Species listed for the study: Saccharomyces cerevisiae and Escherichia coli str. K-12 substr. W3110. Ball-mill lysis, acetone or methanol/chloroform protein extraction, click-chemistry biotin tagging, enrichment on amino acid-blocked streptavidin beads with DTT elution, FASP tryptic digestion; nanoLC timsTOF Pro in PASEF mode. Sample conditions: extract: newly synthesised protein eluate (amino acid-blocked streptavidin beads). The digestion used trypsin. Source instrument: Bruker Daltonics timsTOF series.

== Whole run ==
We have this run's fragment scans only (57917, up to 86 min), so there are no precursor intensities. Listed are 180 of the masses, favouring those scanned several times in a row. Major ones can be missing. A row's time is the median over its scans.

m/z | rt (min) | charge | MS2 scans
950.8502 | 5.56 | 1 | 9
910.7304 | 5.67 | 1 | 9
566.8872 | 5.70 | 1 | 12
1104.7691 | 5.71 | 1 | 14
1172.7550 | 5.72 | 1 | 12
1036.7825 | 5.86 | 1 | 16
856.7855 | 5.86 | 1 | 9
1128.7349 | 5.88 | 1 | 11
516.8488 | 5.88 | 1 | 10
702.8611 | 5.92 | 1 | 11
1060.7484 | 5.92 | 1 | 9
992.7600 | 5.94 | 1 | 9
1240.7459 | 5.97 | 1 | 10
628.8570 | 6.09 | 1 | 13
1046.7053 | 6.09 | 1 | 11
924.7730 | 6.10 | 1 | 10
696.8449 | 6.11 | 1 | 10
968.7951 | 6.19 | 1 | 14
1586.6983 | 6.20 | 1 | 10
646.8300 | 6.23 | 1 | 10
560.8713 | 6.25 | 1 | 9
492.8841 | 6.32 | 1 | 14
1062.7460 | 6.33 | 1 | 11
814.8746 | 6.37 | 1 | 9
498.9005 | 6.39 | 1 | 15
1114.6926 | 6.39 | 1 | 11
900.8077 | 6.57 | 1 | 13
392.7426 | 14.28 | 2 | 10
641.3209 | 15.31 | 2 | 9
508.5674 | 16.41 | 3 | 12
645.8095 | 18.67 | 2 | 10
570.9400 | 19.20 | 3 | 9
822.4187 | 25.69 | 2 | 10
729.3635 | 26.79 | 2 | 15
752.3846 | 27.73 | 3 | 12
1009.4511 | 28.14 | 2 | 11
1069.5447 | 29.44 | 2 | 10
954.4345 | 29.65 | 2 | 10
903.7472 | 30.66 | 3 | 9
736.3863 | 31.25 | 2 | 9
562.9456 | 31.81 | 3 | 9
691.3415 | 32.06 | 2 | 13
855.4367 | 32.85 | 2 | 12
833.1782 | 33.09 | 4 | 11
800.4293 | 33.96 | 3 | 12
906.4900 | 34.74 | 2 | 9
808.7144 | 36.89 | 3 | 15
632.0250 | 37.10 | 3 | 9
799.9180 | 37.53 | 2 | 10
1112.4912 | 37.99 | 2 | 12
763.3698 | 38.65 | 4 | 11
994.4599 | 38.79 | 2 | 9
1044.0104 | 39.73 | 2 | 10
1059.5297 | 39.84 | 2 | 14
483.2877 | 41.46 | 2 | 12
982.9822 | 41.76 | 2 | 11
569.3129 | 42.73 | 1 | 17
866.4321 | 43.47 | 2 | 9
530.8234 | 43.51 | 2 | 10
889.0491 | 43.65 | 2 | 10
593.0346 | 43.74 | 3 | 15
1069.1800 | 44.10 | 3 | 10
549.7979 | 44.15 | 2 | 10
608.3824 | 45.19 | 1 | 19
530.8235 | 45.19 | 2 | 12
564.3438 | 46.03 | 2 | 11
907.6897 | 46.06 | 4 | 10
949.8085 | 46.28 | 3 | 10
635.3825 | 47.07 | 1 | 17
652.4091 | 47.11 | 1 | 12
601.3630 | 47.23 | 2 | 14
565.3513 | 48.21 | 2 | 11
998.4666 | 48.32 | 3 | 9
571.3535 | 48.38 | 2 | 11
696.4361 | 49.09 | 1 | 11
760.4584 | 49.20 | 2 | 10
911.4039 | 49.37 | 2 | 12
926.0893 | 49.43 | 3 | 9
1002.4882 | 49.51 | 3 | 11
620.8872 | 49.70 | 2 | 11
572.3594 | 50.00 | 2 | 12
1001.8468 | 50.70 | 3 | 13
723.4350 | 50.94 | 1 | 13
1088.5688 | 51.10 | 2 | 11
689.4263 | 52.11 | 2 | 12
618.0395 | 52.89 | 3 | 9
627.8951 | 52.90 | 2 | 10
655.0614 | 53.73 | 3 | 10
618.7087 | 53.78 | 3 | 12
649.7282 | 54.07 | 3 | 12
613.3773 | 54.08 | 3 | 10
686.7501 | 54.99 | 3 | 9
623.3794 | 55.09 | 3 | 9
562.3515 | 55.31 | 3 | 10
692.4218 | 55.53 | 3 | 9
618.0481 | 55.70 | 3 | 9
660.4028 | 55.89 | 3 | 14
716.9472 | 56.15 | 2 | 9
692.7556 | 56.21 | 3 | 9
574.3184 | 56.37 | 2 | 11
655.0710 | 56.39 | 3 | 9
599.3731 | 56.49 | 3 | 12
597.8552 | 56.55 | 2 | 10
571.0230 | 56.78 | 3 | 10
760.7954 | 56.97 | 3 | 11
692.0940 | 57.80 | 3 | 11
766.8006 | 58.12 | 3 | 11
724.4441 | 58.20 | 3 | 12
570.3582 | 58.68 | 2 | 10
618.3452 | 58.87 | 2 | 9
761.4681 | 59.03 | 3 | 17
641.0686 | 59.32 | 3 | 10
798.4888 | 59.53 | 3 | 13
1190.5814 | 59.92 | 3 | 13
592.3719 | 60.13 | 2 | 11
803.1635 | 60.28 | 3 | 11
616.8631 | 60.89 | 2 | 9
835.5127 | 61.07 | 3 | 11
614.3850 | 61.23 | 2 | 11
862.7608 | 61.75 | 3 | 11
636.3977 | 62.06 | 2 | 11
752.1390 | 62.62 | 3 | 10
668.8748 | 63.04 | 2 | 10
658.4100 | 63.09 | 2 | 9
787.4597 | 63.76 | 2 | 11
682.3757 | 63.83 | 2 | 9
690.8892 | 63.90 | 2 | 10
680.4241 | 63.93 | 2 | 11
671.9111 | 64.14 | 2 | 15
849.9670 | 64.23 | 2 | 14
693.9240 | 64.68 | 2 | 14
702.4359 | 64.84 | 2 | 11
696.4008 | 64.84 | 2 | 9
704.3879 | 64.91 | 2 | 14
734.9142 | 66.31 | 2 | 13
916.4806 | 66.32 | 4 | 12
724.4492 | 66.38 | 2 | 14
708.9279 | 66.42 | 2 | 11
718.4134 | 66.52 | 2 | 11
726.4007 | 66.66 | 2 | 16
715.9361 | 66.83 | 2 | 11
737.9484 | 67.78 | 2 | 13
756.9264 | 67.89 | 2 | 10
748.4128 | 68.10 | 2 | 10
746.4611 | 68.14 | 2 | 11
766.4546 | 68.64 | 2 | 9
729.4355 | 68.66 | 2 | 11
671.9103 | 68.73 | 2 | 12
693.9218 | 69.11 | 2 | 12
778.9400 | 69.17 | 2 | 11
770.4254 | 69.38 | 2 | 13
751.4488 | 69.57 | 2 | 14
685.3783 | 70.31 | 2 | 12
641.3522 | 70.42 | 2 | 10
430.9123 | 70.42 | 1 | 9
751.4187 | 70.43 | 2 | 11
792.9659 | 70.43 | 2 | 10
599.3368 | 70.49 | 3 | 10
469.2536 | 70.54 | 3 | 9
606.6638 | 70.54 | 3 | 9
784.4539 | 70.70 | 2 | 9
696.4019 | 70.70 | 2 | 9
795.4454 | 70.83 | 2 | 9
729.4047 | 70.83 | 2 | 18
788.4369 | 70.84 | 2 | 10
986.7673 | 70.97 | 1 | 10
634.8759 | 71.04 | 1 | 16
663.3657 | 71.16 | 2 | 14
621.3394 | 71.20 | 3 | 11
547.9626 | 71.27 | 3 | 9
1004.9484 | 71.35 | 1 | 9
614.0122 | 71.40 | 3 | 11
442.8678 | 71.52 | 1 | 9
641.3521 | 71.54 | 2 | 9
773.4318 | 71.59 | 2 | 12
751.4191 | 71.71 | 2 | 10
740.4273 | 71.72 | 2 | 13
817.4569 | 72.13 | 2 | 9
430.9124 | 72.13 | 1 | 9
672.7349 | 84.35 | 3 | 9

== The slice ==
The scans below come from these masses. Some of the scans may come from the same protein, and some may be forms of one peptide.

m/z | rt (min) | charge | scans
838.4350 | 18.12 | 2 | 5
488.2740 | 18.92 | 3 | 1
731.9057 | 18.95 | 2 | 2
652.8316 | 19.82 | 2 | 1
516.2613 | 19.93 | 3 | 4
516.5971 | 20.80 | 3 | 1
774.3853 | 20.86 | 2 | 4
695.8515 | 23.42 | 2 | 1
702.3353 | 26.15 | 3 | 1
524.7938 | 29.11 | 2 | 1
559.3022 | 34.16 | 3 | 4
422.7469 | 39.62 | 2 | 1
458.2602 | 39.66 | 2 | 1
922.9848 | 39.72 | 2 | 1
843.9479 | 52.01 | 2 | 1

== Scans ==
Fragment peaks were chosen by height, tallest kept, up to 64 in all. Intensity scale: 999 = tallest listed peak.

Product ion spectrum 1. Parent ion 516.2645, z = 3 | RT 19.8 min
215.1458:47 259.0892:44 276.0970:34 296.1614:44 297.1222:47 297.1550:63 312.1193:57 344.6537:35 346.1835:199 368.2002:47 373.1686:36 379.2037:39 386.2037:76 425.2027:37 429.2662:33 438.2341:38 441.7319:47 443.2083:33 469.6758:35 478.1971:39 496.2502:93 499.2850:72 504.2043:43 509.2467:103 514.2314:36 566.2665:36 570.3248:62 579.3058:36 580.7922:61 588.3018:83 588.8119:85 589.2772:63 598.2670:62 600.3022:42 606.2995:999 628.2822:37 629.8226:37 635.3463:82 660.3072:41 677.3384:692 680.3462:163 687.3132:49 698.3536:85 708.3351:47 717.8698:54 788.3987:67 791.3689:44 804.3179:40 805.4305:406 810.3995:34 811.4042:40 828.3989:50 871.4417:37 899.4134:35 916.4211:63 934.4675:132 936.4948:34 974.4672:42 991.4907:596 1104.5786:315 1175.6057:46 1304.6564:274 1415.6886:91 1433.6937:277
Labelled peaks: 346.1835: y3 | 509.2467: y4 | 606.2995: y5 | 677.3384: y6 | 805.4305: y7 | 934.4675: y8 | 991.4907: y9 | 496.2502: y9++ | 1104.5786: y10 | 1175.6057: y11 | 588.3018: y11++ | 1304.6564: y12 | 1433.6937: y13 | 443.2083: b4 | 589.2772: y5-NH3 | 660.3072: y6-NH3 | 788.3987: y7-NH3 | 974.4672: y9-NH3 | 579.3058: y11-H2O++ | 1415.6886: y13-H2O | 425.2027: b4-H2O | 386.2037: internal-GEKA
Peptide: IEEALGEKAPYNGR
Assignment confidence: 99%

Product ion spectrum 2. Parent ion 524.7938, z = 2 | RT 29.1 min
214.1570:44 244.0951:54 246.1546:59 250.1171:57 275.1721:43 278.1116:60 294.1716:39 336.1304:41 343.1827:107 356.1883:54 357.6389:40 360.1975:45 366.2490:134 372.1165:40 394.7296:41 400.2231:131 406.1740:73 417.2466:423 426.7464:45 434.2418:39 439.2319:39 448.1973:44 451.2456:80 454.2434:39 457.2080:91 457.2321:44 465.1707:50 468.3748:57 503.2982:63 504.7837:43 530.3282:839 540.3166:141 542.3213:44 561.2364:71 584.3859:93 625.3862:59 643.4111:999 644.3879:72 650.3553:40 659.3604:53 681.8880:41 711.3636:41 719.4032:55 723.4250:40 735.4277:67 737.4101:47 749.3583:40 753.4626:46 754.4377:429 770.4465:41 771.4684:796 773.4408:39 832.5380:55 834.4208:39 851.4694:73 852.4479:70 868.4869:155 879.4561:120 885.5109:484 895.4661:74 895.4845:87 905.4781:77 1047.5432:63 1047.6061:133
Labelled peaks: 417.2466: y3 | 530.3282: y4 | 643.4111: y5 | 771.4684: y6 | 885.5109: y7 | 278.1116: b2 | 406.1740: b3 | 394.7296: b6++ | 400.2231: y3-NH3 | 753.4626: y6-H2O | 754.4377: y6-NH3 | 868.4869: y7-NH3 | 250.1171: a2
Peptide: YNQLIRIE
Assignment confidence: 99%

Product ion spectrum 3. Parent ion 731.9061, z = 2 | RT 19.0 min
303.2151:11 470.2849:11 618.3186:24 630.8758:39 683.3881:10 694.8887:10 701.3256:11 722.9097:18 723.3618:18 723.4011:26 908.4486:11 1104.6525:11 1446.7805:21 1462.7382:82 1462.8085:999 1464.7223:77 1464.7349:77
Labelled peaks: 1104.6525: y9 | 630.8758: y10++ | 722.9097: parent-H2O++ | 723.4011: parent-NH3++ | 1462.8085: parent
Peptide: SDRVAKYNQLIR
Assignment confidence: 60%
Other candidates: another sequence or form [40%]

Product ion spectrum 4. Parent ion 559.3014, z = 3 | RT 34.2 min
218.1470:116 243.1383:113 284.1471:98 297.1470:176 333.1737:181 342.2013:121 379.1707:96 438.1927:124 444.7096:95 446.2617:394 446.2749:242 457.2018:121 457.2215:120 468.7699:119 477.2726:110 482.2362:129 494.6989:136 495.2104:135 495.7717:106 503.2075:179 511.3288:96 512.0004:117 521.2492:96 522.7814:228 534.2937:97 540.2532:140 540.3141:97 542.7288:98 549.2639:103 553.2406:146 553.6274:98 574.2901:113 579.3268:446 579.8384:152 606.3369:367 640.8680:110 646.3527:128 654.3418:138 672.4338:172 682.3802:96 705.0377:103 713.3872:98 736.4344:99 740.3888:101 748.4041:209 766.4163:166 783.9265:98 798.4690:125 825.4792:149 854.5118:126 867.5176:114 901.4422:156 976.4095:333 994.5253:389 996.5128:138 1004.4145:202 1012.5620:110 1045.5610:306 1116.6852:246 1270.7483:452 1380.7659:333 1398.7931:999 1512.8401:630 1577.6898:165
Relative to scan 2, the neutral mass is about 627.31 Da heavier. Moved by the same mass: that scan's y5 to 1270.7483 (y11 here), y6 to 1398.7931 (y12 here), y7 to 1512.8401 (y13 here).
Labelled peaks: 333.1737: y3 | 446.2617: y4 | 646.3527: y6 | 522.7814: y9++ | 579.3268: y10++ | 1270.7483: y11 | 1398.7931: y12 | 1512.8401: y13 | 1380.7659: y12-H2O | 748.4041: y13-NH3++ | 1012.5620: b8-H2O | 553.6274: parent-NH3+++
Peptide: YNQLIRIEEALGEK
Assignment confidence: 99%

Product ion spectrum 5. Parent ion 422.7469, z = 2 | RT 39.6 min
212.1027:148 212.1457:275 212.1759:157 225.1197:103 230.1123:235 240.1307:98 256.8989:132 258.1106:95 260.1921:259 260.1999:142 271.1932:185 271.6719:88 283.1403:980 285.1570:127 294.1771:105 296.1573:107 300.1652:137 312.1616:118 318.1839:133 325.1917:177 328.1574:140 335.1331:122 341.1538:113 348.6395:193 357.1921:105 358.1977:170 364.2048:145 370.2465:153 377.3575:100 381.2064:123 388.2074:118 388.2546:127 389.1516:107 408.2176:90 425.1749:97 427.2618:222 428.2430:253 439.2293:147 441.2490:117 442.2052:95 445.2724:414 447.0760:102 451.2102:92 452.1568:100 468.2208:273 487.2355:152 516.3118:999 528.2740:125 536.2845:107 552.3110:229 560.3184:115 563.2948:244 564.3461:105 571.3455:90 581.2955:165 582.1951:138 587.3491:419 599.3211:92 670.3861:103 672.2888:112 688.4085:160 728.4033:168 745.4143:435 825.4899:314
Labelled peaks: 260.1999: y2 | 388.2546: y3 | 445.2724: y4 | 516.3118: y5 | 587.3491: y6 | 294.1771: y6++ | 688.4085: y7 | 745.4143: y8 | 370.2465: y3-H2O | 427.2618: y4-H2O | 428.2430: y4-NH3 | 670.3861: y7-H2O | 728.4033: y8-NH3 | 364.2048: y8-H2O++ | 240.1307: b3-H2O | 439.2293: b6-H2O | 212.1027: internal-GTA-H2O | 230.1123: internal-GTA | 328.1574: internal-AAGQ
Peptide: VGTAAGQIK
Assignment confidence: 99%

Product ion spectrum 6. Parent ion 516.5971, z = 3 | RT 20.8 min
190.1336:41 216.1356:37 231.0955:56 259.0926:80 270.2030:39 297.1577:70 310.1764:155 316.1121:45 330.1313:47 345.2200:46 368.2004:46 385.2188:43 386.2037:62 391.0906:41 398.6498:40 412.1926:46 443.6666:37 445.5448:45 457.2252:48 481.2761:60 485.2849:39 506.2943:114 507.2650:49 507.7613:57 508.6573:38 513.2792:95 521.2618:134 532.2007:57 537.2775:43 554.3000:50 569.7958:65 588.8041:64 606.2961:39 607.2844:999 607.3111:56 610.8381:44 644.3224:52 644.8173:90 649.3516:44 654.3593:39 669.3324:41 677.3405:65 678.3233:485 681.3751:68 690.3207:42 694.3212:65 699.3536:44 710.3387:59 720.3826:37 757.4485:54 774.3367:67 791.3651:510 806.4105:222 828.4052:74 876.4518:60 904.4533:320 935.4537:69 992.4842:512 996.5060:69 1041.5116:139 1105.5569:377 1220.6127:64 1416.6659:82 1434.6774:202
Relative to scan 1, the neutral mass is about 1.00 Da heavier. Moved by the same mass: scan 1's y5 to 607.2844, y6 to 678.3233, y7 to 806.4105, y8 to 935.4537, y9 to 992.4842.
Labelled peaks: 607.2844: y5 | 678.3233: y6 | 806.4105: y7 | 935.4537: y8 | 992.4842: y9 | 1105.5569: y10 | 588.8041: y11++ | 1434.6774: y13 | 644.3224: y12-H2O++ | 644.8173: y12-NH3++ | 1416.6659: y13-H2O | 231.0955: internal-EE-CO | 259.0926: internal-EE | 330.1313: internal-EEA | 386.2037: internal-GEKA
Peptide: IEEALGEKAPYN(+0.98)GR
Assignment confidence: 90%

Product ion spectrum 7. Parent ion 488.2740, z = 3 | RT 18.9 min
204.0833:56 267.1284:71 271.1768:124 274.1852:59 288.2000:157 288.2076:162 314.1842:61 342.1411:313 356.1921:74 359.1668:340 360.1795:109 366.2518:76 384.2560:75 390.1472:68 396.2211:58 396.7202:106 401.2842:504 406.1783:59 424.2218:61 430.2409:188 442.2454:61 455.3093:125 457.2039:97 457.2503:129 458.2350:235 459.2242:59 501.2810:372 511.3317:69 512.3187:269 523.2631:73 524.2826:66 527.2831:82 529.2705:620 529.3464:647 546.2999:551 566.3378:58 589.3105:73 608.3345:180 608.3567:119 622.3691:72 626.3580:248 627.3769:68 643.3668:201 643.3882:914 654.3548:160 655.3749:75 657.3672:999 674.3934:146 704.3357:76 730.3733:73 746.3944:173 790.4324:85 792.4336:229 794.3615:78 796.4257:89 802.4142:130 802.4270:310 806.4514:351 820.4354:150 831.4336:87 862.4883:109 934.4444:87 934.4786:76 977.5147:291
Labelled peaks: 288.2000: y2 | 401.2842: y3 | 529.3464: y4 | 643.3882: y5 | 806.4514: y6 | 359.1668: b3 | 458.2350: b4 | 529.2705: b5 | 657.3672: b6 | 820.4354: b7 | 934.4786: b8 | 271.1768: y2-NH3 | 384.2560: y3-NH3 | 511.3317: y4-H2O | 512.3187: y4-NH3 | 626.3580: y5-NH3 | 622.3691: y10-NH3++ | 342.1411: b3-NH3 | 802.4270: b7-H2O | 459.2242: b8-NH3++ | 523.2631: b9-NH3++ | 430.2409: a4 | 501.2810: a5 | 792.4336: a7 | 356.1921: internal-NQL | 455.3093: internal-RVAK
Peptide: SDRVAKYNQLIR
Assignment confidence: 99%

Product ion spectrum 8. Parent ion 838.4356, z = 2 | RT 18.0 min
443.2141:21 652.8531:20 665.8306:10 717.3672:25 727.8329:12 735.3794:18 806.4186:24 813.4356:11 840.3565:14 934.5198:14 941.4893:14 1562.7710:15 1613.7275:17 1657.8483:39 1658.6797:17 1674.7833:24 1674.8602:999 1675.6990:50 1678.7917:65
Against scan 6, the neutral mass is about 128.09 Da heavier. Moved by the same mass, divided by the ion's charge: that scan's y5 to 735.3794 (y6 here), y6 to 806.4186 (y7 here), y11++ to 652.8531 (y12++ here), y13 to 1562.7710 (y14 here).
Labelled peaks: 735.3794: y6 | 806.4186: y7 | 934.5198: y8 | 652.8531: y12++ | 717.3672: y13++ | 1562.7710: y14 | 443.2141: b4 | 941.4893: b9
Peptide: IEEALGEKAPYN(+0.98)GRK
Assignment confidence: 80%
Other candidates: another sequence or form [20%]

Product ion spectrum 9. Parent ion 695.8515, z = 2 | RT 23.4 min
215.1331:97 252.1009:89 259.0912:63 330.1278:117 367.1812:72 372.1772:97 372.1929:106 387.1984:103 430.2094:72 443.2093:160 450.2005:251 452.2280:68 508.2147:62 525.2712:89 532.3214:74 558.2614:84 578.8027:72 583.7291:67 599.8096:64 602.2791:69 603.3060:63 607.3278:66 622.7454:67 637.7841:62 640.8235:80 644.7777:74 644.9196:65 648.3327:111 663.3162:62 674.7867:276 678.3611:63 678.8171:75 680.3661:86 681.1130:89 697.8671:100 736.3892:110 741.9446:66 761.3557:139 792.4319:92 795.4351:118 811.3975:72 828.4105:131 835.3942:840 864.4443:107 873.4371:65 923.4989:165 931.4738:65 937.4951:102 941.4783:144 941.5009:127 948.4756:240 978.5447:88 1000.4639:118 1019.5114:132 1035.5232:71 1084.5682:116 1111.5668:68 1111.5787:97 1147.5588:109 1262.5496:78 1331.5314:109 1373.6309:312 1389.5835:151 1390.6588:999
Relative to scan 1, this peptide measures about 156.08 Da lighter. Recurring here: that scan's b4. Shifted by that mass: scan 1's y9 to 835.3942 (y8 here), y10 to 948.4756 (y9 here), y11 to 1019.5114 (y10 here).
Labelled peaks: 450.2005: y4 | 835.3942: y8 | 948.4756: y9 | 1019.5114: y10 | 372.1772: b3 | 443.2093: b4 | 941.5009: b9 | 761.3557: y7-NH3 | 923.4989: b9-H2O | 330.1278: internal-EEA
Peptide: IEEALGEKAPYNG
Assignment confidence: 60%
Other candidates: another sequence or form [40%]

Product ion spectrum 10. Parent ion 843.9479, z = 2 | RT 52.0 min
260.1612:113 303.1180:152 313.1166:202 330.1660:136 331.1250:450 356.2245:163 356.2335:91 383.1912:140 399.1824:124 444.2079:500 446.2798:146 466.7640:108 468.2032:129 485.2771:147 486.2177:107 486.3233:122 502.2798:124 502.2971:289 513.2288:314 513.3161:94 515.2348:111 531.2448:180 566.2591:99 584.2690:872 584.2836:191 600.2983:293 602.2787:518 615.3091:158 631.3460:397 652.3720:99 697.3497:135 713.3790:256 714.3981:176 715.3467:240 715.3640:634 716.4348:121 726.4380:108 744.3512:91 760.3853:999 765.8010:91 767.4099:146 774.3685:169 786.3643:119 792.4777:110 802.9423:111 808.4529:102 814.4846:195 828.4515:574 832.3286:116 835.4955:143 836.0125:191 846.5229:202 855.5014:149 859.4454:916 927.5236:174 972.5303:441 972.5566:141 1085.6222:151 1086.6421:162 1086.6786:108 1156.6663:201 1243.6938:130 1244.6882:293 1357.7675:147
Labelled peaks: 760.3853: y7 | 859.4454: y8 | 972.5303: y9 | 1085.6222: y10 | 602.2787: b6 | 715.3640: b7 | 828.4515: b8 | 927.5236: b9 | 584.2690: b6-H2O | 697.3497: b7-H2O
Peptide: NIGDTTLIVLQENVSA
Assignment confidence: 50%
Other candidates: another sequence or form [50%]

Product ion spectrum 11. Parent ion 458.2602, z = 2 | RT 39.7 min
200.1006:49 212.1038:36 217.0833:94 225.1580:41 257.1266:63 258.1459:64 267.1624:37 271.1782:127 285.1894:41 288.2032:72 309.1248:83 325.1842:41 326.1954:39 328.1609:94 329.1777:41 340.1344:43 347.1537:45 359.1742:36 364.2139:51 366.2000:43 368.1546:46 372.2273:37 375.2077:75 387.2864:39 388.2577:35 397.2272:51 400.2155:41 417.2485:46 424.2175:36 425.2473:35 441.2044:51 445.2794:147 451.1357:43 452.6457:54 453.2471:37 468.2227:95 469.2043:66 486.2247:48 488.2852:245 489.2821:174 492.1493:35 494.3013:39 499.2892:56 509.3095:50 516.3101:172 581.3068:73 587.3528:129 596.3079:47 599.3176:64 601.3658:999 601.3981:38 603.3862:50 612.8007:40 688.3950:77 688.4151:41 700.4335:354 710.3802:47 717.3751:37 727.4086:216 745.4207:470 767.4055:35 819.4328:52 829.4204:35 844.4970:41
Against scan 5, this peptide measures about 71.03 Da heavier. Recurring here: that scan's y3, y4, y5, y6, y7 and y8.
Labelled peaks: 388.2577: y3 | 445.2794: y4 | 516.3101: y5 | 587.3528: y6 | 688.3950: y7 | 745.4207: y8 | 844.4970: y9 | 329.1777: b4 | 400.2155: b5 | 499.2892: y5-NH3 | 727.4086: y8-H2O | 364.2139: y8-H2O++ | 453.2471: b6-H2O | 372.2273: a5 | 257.1266: internal-AGQ | 258.1459: internal-VGT | 328.1609: internal-AAGQ
Peptide: AVGTAAGQIK
Assignment confidence: 90%

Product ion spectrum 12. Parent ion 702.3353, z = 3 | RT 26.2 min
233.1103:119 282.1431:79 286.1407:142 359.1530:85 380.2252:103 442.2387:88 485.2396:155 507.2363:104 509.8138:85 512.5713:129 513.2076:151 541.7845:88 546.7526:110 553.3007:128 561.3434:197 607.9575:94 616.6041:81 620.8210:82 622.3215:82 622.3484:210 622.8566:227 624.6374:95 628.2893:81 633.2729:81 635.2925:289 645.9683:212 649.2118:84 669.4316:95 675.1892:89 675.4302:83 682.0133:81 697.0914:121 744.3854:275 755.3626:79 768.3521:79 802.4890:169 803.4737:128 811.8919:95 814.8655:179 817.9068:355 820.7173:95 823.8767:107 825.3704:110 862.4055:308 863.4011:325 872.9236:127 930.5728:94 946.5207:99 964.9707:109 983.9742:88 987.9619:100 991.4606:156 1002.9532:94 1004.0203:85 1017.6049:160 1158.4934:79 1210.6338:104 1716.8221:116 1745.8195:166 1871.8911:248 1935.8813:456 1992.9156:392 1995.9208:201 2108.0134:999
Labelled peaks: no assignments
Peptide: unassigned

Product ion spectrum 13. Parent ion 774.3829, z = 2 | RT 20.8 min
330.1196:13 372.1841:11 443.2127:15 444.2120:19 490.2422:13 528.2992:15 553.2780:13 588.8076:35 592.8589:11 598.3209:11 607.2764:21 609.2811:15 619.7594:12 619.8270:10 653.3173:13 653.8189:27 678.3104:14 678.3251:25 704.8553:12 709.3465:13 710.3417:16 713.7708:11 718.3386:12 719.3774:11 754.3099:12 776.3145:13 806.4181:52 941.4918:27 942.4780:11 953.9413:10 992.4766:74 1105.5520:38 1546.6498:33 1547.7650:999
The same neutral mass as scan 6, in a different charge state and at about the same time. The peaks in common include scan 6's y5, y6, y7, y9, y10 and y11++.
Labelled peaks: 607.2764: y5 | 678.3251: y6 | 806.4181: y7 | 992.4766: y9 | 1105.5520: y10 | 553.2780: y10++ | 588.8076: y11++ | 653.3173: y12++ | 443.2127: b4 | 941.4918: b9 | 709.3465: y13-NH3++ | 1547.7650: parent
Peptide: IEEALGEKAPYN(+0.98)GR
Assignment confidence: 85%
Other candidates: another sequence or form [15%]

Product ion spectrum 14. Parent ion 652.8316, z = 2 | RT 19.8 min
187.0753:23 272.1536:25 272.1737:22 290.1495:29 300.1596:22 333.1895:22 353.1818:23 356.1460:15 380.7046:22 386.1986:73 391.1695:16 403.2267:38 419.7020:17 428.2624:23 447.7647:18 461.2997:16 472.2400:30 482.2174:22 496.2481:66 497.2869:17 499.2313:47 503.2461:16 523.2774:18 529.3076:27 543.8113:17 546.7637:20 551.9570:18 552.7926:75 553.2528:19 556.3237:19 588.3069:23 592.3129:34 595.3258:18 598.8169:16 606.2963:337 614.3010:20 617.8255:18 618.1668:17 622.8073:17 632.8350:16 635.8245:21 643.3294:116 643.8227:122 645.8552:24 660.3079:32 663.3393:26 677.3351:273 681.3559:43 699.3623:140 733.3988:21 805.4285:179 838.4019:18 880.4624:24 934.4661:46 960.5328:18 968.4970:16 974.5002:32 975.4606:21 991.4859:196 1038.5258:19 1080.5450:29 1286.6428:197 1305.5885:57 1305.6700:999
Relative to scan 1, this peptide measures about 242.12 Da lighter. Shared peaks include scan 1's y5, y6, y7, y8, y9, y9++ and y11++.
Labelled peaks: 606.2963: y5 | 677.3351: y6 | 805.4285: y7 | 934.4661: y8 | 991.4859: y9 | 496.2481: y9++ | 552.7926: y10++ | 588.3069: y11++ | 699.3623: b7 | 660.3079: y6-NH3 | 353.1818: b4-H2O | 482.2174: b5-H2O | 681.3559: b7-H2O | 643.8227: parent-H2O++ | 386.1986: internal-GEKA
Peptide: EALGEKAPYNGR
Assignment confidence: 99%

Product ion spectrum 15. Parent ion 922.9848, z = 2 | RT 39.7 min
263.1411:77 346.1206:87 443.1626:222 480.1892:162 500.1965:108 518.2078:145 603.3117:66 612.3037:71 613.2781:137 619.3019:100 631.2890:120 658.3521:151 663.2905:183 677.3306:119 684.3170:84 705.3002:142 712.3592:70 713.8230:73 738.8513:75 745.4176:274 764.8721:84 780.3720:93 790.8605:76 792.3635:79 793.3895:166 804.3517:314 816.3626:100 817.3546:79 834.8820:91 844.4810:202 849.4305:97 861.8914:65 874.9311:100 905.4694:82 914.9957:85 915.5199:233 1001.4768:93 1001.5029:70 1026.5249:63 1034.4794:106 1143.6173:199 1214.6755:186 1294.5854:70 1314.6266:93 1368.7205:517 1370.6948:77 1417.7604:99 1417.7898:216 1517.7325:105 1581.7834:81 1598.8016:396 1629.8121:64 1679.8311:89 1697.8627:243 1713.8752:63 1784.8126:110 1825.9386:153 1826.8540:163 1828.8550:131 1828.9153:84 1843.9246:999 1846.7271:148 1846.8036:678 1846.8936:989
Labelled peaks: 745.4176: y8 | 844.4810: y9 | 915.5199: y10 | 1143.6173: y12 | 1214.6755: y13 | 346.1206: b3 | 518.2078: b5 | 631.2890: b6 | 817.3546: b8 | 1001.4768: b10 | 500.1965: b5-H2O | 613.2781: b6-H2O | 684.3170: b7-H2O
Peptide: TEDATIADLAVGTAAGQIK
Assignment confidence: 90%

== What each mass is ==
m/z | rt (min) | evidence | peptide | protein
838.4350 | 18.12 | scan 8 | IEEALGEKAPYN(+0.98)GRK (uncertain) | eno, if the peptide is right
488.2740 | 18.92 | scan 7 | SDRVAKYNQLIR | eno
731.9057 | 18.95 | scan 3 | SDRVAKYNQLIR (uncertain) | eno, if the peptide is right
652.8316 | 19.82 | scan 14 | EALGEKAPYNGR | eno
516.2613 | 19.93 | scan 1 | IEEALGEKAPYNGR | eno
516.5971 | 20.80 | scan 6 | IEEALGEKAPYN(+0.98)GR | eno
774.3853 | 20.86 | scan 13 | IEEALGEKAPYN(+0.98)GR | eno
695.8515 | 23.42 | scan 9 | IEEALGEKAPYNG (uncertain) | eno, if the peptide is right
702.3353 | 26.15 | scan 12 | not assigned | -
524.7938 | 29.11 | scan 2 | YNQLIRIE | eno
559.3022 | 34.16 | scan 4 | YNQLIRIEEALGEK | eno
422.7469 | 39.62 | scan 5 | VGTAAGQIK | eno
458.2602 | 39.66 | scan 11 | AVGTAAGQIK | eno
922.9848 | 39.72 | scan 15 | TEDATIADLAVGTAAGQIK | eno
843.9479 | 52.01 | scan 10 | NIGDTTLIVLQENVSA (uncertain) | -

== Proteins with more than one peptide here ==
- Scans 1, 2, 4, 5, 6, 7, 11, 13, 14 and 15: 8 peptides of Enolase (eno, P0A6Q1). These scans cover residues 375-393 and 400-425 of its 432 residues. Scans 3, 8 and 9 may belong here too.